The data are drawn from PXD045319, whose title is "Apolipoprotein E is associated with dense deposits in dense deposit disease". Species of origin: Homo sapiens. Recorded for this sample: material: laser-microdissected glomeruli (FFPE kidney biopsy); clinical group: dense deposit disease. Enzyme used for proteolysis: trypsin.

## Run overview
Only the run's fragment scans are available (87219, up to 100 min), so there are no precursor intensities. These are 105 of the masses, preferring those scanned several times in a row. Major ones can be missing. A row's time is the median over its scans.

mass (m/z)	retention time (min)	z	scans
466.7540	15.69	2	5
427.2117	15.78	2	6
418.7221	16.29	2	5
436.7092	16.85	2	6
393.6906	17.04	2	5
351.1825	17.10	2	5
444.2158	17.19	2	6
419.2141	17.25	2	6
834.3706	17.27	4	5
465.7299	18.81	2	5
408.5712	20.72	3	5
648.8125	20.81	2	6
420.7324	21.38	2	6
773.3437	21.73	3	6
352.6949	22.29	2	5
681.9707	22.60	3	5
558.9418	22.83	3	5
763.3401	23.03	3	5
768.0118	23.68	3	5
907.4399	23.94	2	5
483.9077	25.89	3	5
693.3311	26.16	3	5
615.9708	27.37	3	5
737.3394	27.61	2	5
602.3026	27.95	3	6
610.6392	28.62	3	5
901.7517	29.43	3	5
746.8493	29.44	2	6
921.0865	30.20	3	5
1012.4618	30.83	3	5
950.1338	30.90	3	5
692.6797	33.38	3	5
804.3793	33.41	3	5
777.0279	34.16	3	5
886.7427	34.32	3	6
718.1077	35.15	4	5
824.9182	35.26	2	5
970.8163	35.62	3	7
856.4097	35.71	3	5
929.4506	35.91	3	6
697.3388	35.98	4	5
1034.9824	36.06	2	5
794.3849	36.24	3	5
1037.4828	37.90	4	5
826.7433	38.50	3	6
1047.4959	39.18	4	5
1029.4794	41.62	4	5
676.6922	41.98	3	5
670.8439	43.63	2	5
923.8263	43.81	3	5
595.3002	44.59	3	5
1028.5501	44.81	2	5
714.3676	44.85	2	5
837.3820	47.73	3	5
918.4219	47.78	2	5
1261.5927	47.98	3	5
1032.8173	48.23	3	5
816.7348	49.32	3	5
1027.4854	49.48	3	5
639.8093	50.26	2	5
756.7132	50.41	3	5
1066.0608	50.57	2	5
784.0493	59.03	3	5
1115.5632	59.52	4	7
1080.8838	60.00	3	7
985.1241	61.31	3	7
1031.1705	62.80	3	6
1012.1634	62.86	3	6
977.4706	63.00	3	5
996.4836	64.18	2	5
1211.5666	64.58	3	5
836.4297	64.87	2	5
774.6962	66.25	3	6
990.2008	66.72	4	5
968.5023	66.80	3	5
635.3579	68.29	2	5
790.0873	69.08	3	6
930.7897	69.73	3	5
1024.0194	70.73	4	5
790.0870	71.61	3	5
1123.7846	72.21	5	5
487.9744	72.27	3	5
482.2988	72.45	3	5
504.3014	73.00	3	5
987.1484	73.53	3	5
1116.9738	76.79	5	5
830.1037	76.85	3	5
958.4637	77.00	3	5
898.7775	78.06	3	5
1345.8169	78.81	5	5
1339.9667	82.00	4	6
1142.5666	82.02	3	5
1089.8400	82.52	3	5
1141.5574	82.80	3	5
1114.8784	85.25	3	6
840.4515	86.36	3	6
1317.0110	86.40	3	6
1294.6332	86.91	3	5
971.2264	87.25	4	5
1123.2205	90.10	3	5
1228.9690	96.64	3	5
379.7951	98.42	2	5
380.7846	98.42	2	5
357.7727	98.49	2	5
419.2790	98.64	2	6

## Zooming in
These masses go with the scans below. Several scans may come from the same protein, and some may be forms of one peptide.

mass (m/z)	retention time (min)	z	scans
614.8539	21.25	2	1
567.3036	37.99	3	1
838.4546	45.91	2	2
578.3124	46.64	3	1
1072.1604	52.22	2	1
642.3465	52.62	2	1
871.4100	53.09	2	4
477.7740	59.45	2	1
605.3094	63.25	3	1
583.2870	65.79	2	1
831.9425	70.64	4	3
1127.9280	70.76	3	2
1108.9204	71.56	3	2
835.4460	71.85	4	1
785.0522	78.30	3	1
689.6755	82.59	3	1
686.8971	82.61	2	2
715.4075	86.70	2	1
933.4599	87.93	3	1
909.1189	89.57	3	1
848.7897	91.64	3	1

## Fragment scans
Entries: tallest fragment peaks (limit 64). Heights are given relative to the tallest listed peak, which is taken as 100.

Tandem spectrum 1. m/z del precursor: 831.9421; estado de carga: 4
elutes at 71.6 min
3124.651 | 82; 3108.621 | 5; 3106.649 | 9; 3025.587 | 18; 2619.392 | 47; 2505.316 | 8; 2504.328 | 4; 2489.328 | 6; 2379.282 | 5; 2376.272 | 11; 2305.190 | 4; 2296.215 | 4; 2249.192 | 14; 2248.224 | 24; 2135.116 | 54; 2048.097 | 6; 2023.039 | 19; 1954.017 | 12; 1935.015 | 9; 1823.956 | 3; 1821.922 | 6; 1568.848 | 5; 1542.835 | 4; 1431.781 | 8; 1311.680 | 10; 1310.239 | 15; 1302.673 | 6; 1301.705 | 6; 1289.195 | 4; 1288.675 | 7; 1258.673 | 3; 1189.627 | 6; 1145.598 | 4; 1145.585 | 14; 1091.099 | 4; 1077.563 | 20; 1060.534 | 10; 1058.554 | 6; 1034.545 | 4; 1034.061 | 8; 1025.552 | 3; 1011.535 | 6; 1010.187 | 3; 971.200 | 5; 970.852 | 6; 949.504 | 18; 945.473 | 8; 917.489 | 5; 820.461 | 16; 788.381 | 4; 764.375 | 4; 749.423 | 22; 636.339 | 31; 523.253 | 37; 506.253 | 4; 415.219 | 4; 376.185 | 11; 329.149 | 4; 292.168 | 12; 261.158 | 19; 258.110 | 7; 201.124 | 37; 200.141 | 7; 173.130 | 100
Fragment annotation:
y2 +NK 261.16
y3 +D 376.19
y4 +F 523.25
y5 +I 636.34
y6 +L 749.42
y7 +A 820.46
y8 +E 949.50
y9 +Q 1077.56
y12 +QLI 1431.78
y13 +H 1568.85
y16 +EQQ 1954.02
y17²⁺ +L 1034.06
y22 2619.39
y24³⁺ +YK 970.85
y25 +D 3025.59
y26 +V 3124.65
b2 +SI 201.12
b4 +VD 415.22
b10 1145.59
b11 +L 1258.67
b18 2135.12
b19 +I 2248.22
b20 +Q 2376.27
b21 +E 2505.32
b22²⁺ +A 1288.68
y9-NH3 1060.53
y21-H2O 2504.33
y26-H2O 3106.65
a2 173.13
internal EQ 258.11
internal YK 292.17
internal QEA 329.15
Match: SIVDYKPNLDLLEQQHQLIQEALIFDNK
Match confidence: 0.99
Protein: Alpha-actinin-4 (ACTN4, O43707)

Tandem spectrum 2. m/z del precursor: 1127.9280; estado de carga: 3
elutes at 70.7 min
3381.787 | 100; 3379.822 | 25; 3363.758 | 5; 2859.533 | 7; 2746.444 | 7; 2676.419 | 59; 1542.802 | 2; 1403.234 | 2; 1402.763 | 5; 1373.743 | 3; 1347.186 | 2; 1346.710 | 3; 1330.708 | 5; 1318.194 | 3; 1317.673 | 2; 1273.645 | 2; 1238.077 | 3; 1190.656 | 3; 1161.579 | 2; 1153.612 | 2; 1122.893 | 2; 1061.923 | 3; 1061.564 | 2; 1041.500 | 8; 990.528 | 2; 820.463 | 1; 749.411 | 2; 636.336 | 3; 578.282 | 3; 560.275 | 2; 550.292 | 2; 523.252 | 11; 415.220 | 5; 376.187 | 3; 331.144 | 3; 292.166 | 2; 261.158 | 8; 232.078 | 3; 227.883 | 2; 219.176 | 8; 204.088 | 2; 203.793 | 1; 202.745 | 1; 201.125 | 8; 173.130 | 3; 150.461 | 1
Fragment annotation:
y2 +NK 261.16
y3 +D 376.19
y4 +F 523.25
y5 +I 636.34
y6 +L 749.41
y7 +A 820.46
y10 +IQE 1190.66
y22 2676.42
y23²⁺ +K 1402.76
b2 +SI 201.13
b4 +VD 415.22
b5 +Y 578.28
b23 2746.44
b23²⁺ 1373.74
b24 +I 2859.53
b5-H2O 560.28
a2 173.13
a5 550.29
precursor 3381.79
internal YK 292.17
Match: SIVDYKPNLDLLEQQH(cam)QLIQEALIFDNK
Match confidence: 0.30
Protein: Alpha-actinin-4 (ACTN4, O43707), if the peptide is right

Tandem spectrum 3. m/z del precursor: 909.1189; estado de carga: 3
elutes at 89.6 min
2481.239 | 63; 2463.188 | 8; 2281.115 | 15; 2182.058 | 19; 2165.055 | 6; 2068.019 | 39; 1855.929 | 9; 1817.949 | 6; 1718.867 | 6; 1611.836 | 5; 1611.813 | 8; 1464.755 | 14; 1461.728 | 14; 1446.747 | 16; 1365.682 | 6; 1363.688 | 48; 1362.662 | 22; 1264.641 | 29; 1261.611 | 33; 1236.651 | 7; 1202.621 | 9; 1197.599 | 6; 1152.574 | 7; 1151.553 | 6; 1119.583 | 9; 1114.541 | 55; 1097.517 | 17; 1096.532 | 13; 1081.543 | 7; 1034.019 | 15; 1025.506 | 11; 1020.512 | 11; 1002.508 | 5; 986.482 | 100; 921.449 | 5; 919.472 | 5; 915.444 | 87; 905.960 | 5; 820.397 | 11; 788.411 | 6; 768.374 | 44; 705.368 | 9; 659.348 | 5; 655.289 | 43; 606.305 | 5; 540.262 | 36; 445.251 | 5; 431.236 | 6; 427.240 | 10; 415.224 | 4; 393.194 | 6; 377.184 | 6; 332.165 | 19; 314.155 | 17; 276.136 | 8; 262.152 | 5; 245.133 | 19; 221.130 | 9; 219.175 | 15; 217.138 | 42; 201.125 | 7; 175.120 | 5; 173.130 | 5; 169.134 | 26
Fragment annotation:
y1 +R 175.12
y2 +S 262.15
y3 +M 393.19
y4 +F 540.26
y5 +D 655.29
y6 +I 768.37
y7 +F 915.44
y8 +A 986.48
y9 +Q 1114.54
y10 +F 1261.61
y11 +T 1362.66
y12 +V 1461.73
y15 +SGL 1718.87
y16 +H 1855.93
y18²⁺ +PN 1034.02
y19 +D 2182.06
y20 +V 2281.12
y21²⁺ +L 1197.60
y22 +S 2481.24
b2 +IM 245.13
b3 +S 332.17
b4 +L 445.25
b6 +VD 659.35
b11 1151.55
b12 +L 1264.64
b14 +VT 1464.76
b15 +F 1611.84
b17²⁺ +QA 905.96
y9-H2O 1096.53
y9-NH3 1097.52
y18-NH3²⁺ 1025.51
b3-H2O 314.16
b4-H2O 427.24
b14-H2O 1446.75
a2 217.14
a12 1236.65
internal SL-CO 173.13
internal SL 201.13
internal FQ 276.14
internal TFQ 377.18
internal MSLV 431.24
internal PNHSGL 606.31
Match: IMSLVDPNHSGLVTFQAFIDFMSR
Match confidence: 0.99
Protein: Alpha-actinin-4 (ACTN4, O43707)

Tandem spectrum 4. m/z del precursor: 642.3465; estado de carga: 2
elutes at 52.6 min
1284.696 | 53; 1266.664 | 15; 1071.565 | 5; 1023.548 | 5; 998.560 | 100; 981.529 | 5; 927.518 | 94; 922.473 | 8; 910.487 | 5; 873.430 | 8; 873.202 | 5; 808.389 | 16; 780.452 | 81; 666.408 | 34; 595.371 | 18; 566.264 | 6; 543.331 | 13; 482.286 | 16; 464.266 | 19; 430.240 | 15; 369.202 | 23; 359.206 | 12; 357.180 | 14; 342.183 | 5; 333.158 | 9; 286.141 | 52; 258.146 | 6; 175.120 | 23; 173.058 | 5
Fragment annotation:
y1 +R 175.12
y2 +H(cam) 369.20
y3 +I 482.29
y4 +L 595.37
y5 +A 666.41
y6 +N 780.45
y7 +F 927.52
y7²⁺ 464.27
y8 +A 998.56
b2 +DG 173.06
b3 +L 286.14
b4 +A 357.18
y7-NH3 910.49
y8-NH3 981.53
a3 258.15
internal AFN 333.16
Match: DGLAFNALIH(cam)R
Match confidence: 0.90
Protein: Alpha-actinin-4 (ACTN4, O43707) (or a close relative)

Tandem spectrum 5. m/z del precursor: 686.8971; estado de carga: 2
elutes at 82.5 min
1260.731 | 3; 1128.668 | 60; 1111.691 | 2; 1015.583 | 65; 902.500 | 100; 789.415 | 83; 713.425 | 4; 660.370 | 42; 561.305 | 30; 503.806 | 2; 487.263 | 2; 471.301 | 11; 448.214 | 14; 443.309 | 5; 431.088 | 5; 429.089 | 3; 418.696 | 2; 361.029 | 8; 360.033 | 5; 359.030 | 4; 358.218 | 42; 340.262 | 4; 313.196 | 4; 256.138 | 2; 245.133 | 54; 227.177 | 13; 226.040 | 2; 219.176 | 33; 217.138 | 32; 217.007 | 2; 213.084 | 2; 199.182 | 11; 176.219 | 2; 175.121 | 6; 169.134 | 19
Fragment annotation:
y1 +R 175.12
y4 +SGE 448.21
y5 +I 561.31
y6 +V 660.37
y7 +E 789.42
y8 +L 902.50
y9 +L 1015.58
y10 +L 1128.67
b2 +LM 245.13
b3 +L 358.22
b4 +L 471.30
b6 +LE 713.43
a2 217.14
a4 443.31
internal LL-CO 199.18
internal LL 227.18
internal LLL 340.26
Match: LMLLLEVISGER
Match confidence: 0.99
Protein: Alpha-actinin-4 (ACTN4, O43707) (or a close relative)

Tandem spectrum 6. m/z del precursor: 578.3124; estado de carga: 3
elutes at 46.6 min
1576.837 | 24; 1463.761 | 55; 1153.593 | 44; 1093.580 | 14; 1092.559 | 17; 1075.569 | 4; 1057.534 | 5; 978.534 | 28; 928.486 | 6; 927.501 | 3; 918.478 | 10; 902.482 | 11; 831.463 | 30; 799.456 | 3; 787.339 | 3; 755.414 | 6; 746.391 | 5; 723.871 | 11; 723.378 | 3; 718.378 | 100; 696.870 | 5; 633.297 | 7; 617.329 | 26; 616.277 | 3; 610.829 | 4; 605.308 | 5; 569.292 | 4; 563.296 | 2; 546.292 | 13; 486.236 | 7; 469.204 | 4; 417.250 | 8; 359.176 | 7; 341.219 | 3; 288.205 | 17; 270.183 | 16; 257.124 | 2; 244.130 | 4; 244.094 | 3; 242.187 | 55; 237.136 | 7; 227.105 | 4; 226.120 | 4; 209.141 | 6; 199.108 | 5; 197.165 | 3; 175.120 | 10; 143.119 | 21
Fragment annotation:
y1 +R 175.12
y2 +L 288.21
y3 +E 417.25
y4 +E 546.29
y5 +A 617.33
y6 +T 718.38
y7 +I 831.46
y8 +F 978.53
y9 +N 1092.56
y10²⁺ +K 610.83
y12²⁺ +GD 696.87
y13 +A 1463.76
y14 +L 1576.84
b2 +(cam)-VL 270.18
b3 +A 341.22
b7 755.41
b8 +F 902.48
b13²⁺ 723.38
y13-NH3²⁺ 723.87
a2 242.19
internal AGD 244.09
internal DK 244.13
Match: (cam)-VLAGDKNFITAEELR
Match confidence: 0.85
Protein: Alpha-actinin-4 (ACTN4, O43707)

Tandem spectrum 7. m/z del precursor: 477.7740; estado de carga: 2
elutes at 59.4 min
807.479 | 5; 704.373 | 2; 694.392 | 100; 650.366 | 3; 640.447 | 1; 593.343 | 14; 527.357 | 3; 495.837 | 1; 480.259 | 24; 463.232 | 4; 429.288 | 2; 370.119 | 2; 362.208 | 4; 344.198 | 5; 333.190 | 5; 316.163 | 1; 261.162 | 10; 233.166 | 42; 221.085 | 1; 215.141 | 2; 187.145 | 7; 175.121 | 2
Fragment annotation:
y1 +R 175.12
y3 +GT 333.19
y4 +F 480.26
y5 +I 593.34
y6 +T 694.39
y7 +I 807.48
b2 +FI 261.16
b3 +T 362.21
y3-NH3 316.16
y4-NH3 463.23
b3-H2O 344.20
a2 233.17
internal IT-CO 187.15
internal IT 215.14
Match: FITIFGTR
Match confidence: 0.99
Protein: Annexin A5 (ANXA5, P08758)

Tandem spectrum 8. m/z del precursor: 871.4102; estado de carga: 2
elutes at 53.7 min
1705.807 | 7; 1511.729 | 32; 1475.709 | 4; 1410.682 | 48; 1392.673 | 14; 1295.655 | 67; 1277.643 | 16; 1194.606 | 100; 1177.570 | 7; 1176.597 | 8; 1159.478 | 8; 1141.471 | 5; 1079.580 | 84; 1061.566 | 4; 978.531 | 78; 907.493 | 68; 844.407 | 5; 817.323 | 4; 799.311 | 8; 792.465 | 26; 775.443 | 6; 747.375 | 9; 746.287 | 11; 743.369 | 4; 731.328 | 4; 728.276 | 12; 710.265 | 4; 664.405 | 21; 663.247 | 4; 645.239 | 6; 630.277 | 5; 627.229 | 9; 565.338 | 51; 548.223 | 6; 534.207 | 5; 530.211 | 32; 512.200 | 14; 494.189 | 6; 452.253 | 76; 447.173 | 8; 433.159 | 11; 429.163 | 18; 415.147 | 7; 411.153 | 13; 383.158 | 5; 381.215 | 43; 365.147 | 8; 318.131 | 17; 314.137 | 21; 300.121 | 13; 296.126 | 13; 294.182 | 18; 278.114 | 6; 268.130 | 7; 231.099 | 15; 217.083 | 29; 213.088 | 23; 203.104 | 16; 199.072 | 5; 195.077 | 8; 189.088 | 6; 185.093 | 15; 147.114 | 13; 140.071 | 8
Fragment annotation:
y1 +K 147.11
y2 +F 294.18
y3 +S 381.22
y4 +A 452.25
y5 +I 565.34
y6 +V 664.41
y7 +Q 792.47
y8 +D 907.49
y9 +A 978.53
y10 +T 1079.58
y11 +D 1194.61
y12 +T 1295.66
y13 +D 1410.68
y14 +T 1511.73
b2 +ET 231.10
b4 +TD 447.17
b5 +T 548.22
b6 +D 663.25
y7-NH3 775.44
y10-H2O 1061.57
y11-H2O 1176.60
y11-NH3 1177.57
y12-H2O 1277.64
y13-H2O 1392.67
b2-H2O 213.09
b3-H2O 314.14
b4-H2O 429.16
b5-H2O 530.21
b6-H2O 645.24
b7-H2O 746.29
b8-H2O 817.32
b11-H2O 1159.48
a2 203.10
internal TD-CO 189.09
internal TD-H2O 199.07
internal TD 217.08
internal TTD-H2O 300.12
internal TTD 318.13
internal TDTD 433.16
Match: ETTDTDTADQVIASFK
Match confidence: 0.99
Protein: Alpha-actinin-4 (ACTN4, O43707)

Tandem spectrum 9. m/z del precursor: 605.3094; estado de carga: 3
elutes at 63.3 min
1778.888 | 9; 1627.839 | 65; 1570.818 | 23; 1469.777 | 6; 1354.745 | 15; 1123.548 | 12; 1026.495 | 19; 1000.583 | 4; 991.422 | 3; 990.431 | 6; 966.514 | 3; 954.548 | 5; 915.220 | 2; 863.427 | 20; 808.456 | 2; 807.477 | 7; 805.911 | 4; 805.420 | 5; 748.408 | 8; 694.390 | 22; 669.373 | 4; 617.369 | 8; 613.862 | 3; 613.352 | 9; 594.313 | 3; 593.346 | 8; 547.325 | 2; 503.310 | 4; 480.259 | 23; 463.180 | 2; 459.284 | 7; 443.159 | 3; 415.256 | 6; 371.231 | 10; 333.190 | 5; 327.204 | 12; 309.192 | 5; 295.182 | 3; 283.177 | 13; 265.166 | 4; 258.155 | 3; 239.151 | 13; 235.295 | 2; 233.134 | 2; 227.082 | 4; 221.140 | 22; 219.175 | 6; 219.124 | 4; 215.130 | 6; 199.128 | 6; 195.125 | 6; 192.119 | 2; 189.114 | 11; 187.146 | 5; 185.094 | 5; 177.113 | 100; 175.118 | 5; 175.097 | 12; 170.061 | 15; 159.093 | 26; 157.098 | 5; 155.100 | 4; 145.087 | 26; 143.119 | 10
Compared with scan 7, this peptide measures about 859.37 Da heavier. The peaks in common include that scan's y1, y3, y4, y5, y6 and y7.
Fragment annotation:
y1 +R 175.12
y3 +GT 333.19
y4 +F 480.26
y5 +I 593.35
y6 +T 694.39
y7 +I 807.48
y8 +F 954.55
y10²⁺ +EK(me) 613.35
y11 +E 1354.75
y12 +D 1469.78
y13 +T 1570.82
y14 +G 1627.84
y2-H2O 258.16
y14-H2O²⁺ 805.42
y14-NH3²⁺ 805.91
b8-NH3 990.43
imm(W) 159.09
Match: WGTDEEK(me)FITIFGTR
Match confidence: 0.70
Runners-up: WGTDEE(me)KFITIFGTR 0.15
Protein: Annexin A5 (ANXA5, P08758)

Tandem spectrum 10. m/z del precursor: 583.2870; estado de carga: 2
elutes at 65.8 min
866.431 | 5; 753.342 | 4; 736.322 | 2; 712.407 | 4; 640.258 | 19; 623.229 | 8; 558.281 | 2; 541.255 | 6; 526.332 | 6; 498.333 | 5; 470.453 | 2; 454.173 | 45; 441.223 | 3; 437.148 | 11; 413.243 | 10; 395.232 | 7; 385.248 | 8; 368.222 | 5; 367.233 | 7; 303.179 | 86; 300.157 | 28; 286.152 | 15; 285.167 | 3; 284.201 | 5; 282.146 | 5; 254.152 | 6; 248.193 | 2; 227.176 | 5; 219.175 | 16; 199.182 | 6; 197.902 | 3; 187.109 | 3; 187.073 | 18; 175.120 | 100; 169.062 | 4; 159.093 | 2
Fragment annotation:
y1 +R 175.12
y2 +Q 303.18
y3 +C(triox) 454.17
y4 +W 640.26
y5 +L 753.34
y6 +L 866.43
b2 +EG 187.07
b3 +L 300.16
b4 +L 413.24
b5 +L 526.33
b6 +W 712.41
y2-H2O 285.17
y2-NH3 286.15
y3-NH3 437.15
y4-NH3 623.23
y5-NH3 736.32
b2-H2O 169.06
b3-H2O 282.15
b4-H2O 395.23
a4 385.25
a5 498.33
internal LL-CO 199.18
internal LL 227.18
internal GLL 284.20
imm(W) 159.09
Match: EGLLLWC(triox)QR
Match confidence: 0.90
Protein: Alpha-actinin-4 (ACTN4, O43707) (or a close relative)

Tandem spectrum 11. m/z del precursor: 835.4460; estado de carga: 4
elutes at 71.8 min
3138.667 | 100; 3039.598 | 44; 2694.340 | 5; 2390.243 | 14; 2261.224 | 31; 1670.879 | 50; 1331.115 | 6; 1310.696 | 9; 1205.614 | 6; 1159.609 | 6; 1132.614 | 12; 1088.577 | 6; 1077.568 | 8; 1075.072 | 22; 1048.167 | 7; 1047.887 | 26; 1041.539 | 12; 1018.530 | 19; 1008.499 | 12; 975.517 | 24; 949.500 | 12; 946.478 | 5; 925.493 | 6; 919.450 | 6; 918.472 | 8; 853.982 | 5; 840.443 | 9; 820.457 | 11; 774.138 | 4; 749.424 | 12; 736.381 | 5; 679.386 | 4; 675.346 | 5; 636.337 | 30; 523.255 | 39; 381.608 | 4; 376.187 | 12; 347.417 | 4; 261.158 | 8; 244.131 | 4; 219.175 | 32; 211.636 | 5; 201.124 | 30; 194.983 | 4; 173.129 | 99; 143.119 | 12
Fragment annotation: -
Match: unassigned

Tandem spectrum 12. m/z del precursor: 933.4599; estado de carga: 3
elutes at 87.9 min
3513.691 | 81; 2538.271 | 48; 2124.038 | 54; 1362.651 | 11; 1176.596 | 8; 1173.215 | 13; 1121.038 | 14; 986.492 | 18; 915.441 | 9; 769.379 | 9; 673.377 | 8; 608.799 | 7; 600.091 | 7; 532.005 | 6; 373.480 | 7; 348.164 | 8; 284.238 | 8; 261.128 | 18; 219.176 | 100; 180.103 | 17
Fragment annotation:
y7 915.44
y8 +A 986.49
y11 +TFQ 1362.65
y18 2124.04
y22 2538.27
b2 +IM(ox) 261.13
b3 +S 348.16
b14²⁺ 769.38
b20-H2O²⁺ 1121.04
Match: IM(ox)SLVDPNH(cam)SGLVTFQAFIDFMSR
Match confidence: 0.35
Protein: Alpha-actinin-4 (ACTN4, O43707), if the peptide is right

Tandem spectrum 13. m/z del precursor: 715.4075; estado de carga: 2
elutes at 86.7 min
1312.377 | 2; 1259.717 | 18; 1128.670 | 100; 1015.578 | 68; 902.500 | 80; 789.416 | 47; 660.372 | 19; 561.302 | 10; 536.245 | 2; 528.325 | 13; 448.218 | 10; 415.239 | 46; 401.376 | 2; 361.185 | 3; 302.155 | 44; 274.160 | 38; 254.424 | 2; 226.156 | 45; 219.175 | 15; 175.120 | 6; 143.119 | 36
Compared with scan 5, the neutral mass is about 57.02 Da heavier. Shared peaks include scan 5's y1, y4, y5, y6, y7, y8, y9 and y10. Shifted by that mass: scan 5's b2 to 302.16, b3 to 415.24, b4 to 528.33.
Fragment annotation:
y1 +R 175.12
y3 +GE 361.19
y4 +S 448.22
y5 +I 561.30
y6 +V 660.37
y7 +E 789.42
y8 +L 902.50
y9 +L 1015.58
y10 +L 1128.67
y11 +M 1259.72
b2 +(cam)-LM 302.16
b3 +L 415.24
b4 +L 528.33
a1 143.12
a2 274.16
Match: (cam)-LMLLLEVISGER
Match confidence: 0.85
Protein: Alpha-actinin-4 (ACTN4, O43707) (or a close relative)

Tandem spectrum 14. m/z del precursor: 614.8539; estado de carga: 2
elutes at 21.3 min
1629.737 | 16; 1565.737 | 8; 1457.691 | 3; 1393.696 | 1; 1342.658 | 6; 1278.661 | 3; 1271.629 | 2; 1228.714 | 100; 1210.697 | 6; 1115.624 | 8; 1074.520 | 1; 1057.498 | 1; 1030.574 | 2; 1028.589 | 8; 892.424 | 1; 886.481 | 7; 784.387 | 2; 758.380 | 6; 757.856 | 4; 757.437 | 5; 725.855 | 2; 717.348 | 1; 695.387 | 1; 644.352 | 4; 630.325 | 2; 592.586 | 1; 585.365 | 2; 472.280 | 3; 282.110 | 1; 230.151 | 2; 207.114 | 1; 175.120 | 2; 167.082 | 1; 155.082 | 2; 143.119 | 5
Fragment annotation:
y1 +R 175.12
y6 644.35
y7 +L 757.44
y8 +E 886.48
y9 +K(me) 1028.59
y10 +S 1115.62
b4 472.28
b5 +L 585.37
precursor 1228.71
Match: LSK(me)ELQAAQAR
Match confidence: 0.90
Protein: Apolipoprotein E (APOE, P02649)

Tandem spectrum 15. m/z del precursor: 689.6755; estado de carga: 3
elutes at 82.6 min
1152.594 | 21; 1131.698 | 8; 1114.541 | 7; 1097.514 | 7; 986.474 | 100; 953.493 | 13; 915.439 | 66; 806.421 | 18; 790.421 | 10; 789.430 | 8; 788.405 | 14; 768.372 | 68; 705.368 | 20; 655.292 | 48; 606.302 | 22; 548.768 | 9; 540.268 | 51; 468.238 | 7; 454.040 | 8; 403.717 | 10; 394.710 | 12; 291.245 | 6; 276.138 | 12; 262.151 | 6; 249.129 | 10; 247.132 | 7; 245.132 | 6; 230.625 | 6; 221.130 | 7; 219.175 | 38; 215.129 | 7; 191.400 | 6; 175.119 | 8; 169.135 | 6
Compared with scan 3, this peptide measures about 658.33 Da lighter. Recurring here: that scan's y1, y2, y4, y5, y6, y7, y8 and y9. Moved by the same mass: scan 3's b12 to 606.30 (b6 here), b14 to 806.42 (b8 here), b15 to 953.49 (b9 here).
Fragment annotation:
y1 +R 175.12
y2 +S 262.15
y4 +FM 540.27
y5 +D 655.29
y6 +I 768.37
y7 +F 915.44
y8 +A 986.47
y9 +Q 1114.54
b6 606.30
b7 +V 705.37
b8 +T 806.42
b8²⁺ 403.72
b9 +F 953.49
b11 +QA 1152.59
y9-NH3 1097.51
y9-H2O²⁺ 548.77
b8-H2O 788.41
b8-H2O²⁺ 394.71
b9-H2O²⁺ 468.24
internal FQ 276.14
Match: PNHSGLVTFQAFIDFMSR
Match confidence: 0.99
Protein: Alpha-actinin-4 (ACTN4, O43707)

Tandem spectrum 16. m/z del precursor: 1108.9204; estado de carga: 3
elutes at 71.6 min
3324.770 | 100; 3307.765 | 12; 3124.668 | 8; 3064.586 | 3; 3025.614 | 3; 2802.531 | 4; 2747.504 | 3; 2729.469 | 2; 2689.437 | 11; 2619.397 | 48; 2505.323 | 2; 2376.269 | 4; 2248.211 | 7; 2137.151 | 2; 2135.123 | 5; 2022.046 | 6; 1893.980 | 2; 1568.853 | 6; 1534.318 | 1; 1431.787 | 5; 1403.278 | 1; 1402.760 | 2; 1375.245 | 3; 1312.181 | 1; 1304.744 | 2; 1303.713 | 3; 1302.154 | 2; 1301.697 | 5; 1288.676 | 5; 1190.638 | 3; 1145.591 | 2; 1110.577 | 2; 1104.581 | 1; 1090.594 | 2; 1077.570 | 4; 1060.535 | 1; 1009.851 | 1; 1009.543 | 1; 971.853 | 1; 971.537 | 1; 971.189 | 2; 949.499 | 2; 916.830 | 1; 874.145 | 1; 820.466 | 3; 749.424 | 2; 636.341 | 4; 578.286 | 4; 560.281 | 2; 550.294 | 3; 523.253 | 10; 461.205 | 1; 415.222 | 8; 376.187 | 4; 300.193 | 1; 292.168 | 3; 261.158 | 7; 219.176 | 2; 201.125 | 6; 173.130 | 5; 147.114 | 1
Same neutral mass as scan 1, in a different charge state and at about the same time. Shared peaks include that scan's y7, y8, y9, y12, y13, y22, y25 and y26.
Fragment annotation:
y1 +K 147.11
y2 +N 261.16
y3 +D 376.19
y4 +F 523.25
y5 +I 636.34
y6 +L 749.42
y7 +A 820.47
y8 +E 949.50
y9 +Q 1077.57
y10 +I 1190.64
y12 +QL 1431.79
y13 +H 1568.85
y18²⁺ 1090.59
y22 2619.40
y23 +K 2747.50
y25 +DY 3025.61
y26 +V 3124.67
b2 +SI 201.13
b3 +V 300.19
b4 +D 415.22
b5 +Y 578.29
b10 1145.59
b16 1893.98
b17 +Q 2022.05
b18 +L 2135.12
b19 +I 2248.21
b20 +Q 2376.27
b21 +E 2505.32
b22²⁺ +A 1288.68
b23 +L 2689.44
b24 +I 2802.53
b26 +FD 3064.59
y9-NH3 1060.54
y22-NH3²⁺ 1301.70
y23-H2O 2729.47
b5-H2O 560.28
a2 173.13
a5 550.29
precursor 3324.77
internal YK 292.17
Match: SIVDYKPNLDLLEQQHQLIQEALIFDNK
Match confidence: 0.99
Protein: Alpha-actinin-4 (ACTN4, O43707)

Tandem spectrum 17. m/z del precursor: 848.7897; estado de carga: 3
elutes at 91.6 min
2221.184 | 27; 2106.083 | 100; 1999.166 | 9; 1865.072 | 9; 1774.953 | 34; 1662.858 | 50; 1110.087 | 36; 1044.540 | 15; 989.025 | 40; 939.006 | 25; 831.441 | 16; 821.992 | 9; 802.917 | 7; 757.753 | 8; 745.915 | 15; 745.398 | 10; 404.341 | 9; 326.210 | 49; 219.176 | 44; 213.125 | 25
Fragment annotation:
y12²⁺ 745.40
y13²⁺ +D 802.92
y14²⁺ +G 831.44
y15 +L 1774.95
y17²⁺ +TT 989.03
y18 +E 2106.08
y19²⁺ +L 1110.09
b2 +(ac)-AV 213.13
b3 +L 326.21
y18-H2O²⁺ 1044.54
Match: (ac)-AVLLETTLGDVVIDLYTEERPR
Match confidence: 0.90
Protein: Peptidyl-prolyl cis-trans isomerase-like 4 (PPIL4, Q8WUA2)

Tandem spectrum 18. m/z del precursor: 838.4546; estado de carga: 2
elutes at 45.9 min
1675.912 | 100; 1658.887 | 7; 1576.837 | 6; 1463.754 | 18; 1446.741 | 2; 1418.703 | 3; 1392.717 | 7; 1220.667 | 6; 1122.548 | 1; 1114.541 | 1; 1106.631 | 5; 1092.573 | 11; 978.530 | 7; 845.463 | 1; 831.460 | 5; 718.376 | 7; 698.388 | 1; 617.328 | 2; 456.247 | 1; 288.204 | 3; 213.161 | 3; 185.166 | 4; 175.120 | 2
Relative to scan 6, the neutral mass is about 57.02 Da lighter. The peaks in common include that scan's y2, y5, y6, y7, y8, y9, y13 and y14. Moved by the same mass: that scan's b2 to 213.16, b7 to 698.39.
Fragment annotation:
y1 +R 175.12
y2 +L 288.20
y5 +AEE 617.33
y6 +T 718.38
y7 +I 831.46
y8 +F 978.53
y9 +N 1092.57
y10 +K 1220.67
y12 +GD 1392.72
y13 +A 1463.75
y14 +L 1576.84
b2 +VL 213.16
b5 +AGD 456.25
b7 +KN 698.39
y13-NH3 1446.74
a2 185.17
precursor 1675.91
Match: VLAGDKNFITAEELR
Match confidence: 0.99
Protein: Alpha-actinin-4 (ACTN4, O43707)

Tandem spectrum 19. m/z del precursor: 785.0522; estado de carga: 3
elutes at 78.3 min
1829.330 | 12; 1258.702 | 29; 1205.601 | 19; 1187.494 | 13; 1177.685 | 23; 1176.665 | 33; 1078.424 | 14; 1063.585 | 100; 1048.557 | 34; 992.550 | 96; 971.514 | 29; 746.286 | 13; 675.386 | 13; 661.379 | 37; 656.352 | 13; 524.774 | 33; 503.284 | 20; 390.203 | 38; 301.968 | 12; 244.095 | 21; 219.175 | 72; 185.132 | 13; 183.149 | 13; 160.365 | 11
Fragment annotation:
y4 390.20
y5 +L 503.28
y9 992.55
y10 +A 1063.59
y11 +I 1176.67
b10 1078.42
y12-NH3 1258.70
b7-H2O 746.29
internal IA 185.13
internal DQ 244.10
Match: ETTDTDTADQVIASFK(fo)VLAGDK
Match confidence: 0.40
Protein: Alpha-actinin-4 (ACTN4, O43707), if the peptide is right

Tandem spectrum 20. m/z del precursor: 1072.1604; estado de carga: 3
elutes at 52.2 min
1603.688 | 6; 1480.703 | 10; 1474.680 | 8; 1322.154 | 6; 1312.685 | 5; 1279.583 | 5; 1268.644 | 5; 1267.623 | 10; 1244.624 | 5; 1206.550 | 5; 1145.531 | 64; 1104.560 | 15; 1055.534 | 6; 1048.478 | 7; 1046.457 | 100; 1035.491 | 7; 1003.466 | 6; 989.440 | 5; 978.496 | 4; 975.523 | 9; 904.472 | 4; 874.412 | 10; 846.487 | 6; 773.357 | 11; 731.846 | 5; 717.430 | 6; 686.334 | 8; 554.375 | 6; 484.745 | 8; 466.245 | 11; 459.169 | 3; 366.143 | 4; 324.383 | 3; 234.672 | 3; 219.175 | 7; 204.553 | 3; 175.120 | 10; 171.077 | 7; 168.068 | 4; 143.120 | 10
Fragment annotation:
y1 +R 175.12
y3 +YQ 466.25
y5 +GY 686.33
y6 +S 773.36
y7 +T 874.41
y8 +D 989.44
y9 +G 1046.46
y10 +V 1145.53
y11 +V 1244.62
y13 +DD 1474.68
y14 +E 1603.69
b5 554.38
b6 +Y 717.43
b7 +E 846.49
b8 +E 975.52
b9 +E 1104.56
b10 +Y 1267.62
b18²⁺ 1035.49
b13-H2O 1480.70
Match: AIK(me)QVYEEEYGSSLEDDVVGDTSGYYQR
Match confidence: 0.85
Protein: Annexin A5 (ANXA5, P08758)

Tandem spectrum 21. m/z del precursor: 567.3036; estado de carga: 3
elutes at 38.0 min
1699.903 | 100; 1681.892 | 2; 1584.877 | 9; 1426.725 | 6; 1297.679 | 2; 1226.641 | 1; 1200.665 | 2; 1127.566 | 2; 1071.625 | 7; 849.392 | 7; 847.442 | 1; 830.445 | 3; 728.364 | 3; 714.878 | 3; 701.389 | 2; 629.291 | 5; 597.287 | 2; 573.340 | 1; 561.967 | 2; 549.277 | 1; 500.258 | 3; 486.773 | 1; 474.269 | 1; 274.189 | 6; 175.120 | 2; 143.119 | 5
Fragment annotation:
y1 +R 175.12
y2 +V 274.19
y4 +AE 474.27
y5 +V 573.34
y6 +Q 701.39
y7 +E 830.45
y8²⁺ +K(me) 486.77
y9 +V 1071.63
y10 +E 1200.67
y12²⁺ +LD 714.88
y13 +R 1584.88
b5 629.29
b6 +V 728.36
b8²⁺ +K(me)E 500.26
b9 +Q 1127.57
b10 +V 1226.64
b11 +A 1297.68
b12 +E 1426.73
precursor 1699.90
Match: DRLDEVK(me)EQVAEVR
Match confidence: 0.90
Protein: Apolipoprotein E (APOE, P02649)

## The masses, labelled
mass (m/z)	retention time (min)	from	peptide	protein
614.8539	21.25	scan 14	LSK(me)ELQAAQAR	APOE
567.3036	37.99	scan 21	DRLDEVK(me)EQVAEVR	APOE
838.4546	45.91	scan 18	VLAGDKNFITAEELR	ACTN4
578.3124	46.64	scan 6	(cam)-VLAGDKNFITAEELR	ACTN4
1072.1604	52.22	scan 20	AIK(me)QVYEEEYGSSLEDDVVGDTSGYYQR	ANXA5
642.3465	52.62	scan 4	DGLAFNALIH(cam)R	ACTN4 (or a close relative)
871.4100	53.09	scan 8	ETTDTDTADQVIASFK	ACTN4
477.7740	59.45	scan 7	FITIFGTR	ANXA5
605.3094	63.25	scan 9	WGTDEEK(me)FITIFGTR (site uncertain)	ANXA5
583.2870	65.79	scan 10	EGLLLWC(triox)QR	ACTN4 (or a close relative)
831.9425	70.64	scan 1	SIVDYKPNLDLLEQQHQLIQEALIFDNK	ACTN4
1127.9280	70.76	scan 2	SIVDYKPNLDLLEQQH(cam)QLIQEALIFDNK (only a guess)	ACTN4, if the peptide is right
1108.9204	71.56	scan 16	SIVDYKPNLDLLEQQHQLIQEALIFDNK	ACTN4
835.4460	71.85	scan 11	unassigned	-
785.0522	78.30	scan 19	ETTDTDTADQVIASFK(fo)VLAGDK (only a guess)	ACTN4, if the peptide is right
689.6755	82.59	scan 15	PNHSGLVTFQAFIDFMSR	ACTN4
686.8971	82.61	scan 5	LMLLLEVISGER	ACTN4 (or a close relative)
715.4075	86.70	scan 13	(cam)-LMLLLEVISGER	ACTN4 (or a close relative)
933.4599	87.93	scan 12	IM(ox)SLVDPNH(cam)SGLVTFQAFIDFMSR (only a guess)	ACTN4, if the peptide is right
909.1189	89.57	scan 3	IMSLVDPNHSGLVTFQAFIDFMSR	ACTN4
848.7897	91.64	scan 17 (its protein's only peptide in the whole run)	(ac)-AVLLETTLGDVVIDLYTEERPR	PPIL4 (rests on one peptide)

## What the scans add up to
- Scans 1, 3, 4, 5, 6, 8, 10, 13, 15, 16 and 18: 8 peptides of Alpha-actinin-4 (ACTN4, O43707). These scans cover residues 84-95, 167-175, 194-204, 696-723 and 814-868 of its 911 residues. 3 of the peptides could also come from a close relative. Scans 2, 12 and 19 may belong here too.
- Scans 7, 9 and 20: 3 peptides of Annexin A5 (ANXA5, P08758). These scans cover residues 124-151 and 187-201 of its 320 residues.
- Scans 14 and 21: 2 peptides of Apolipoprotein E (APOE, P02649). These scans cover residues 111-121 and 245-258 of its 317 residues.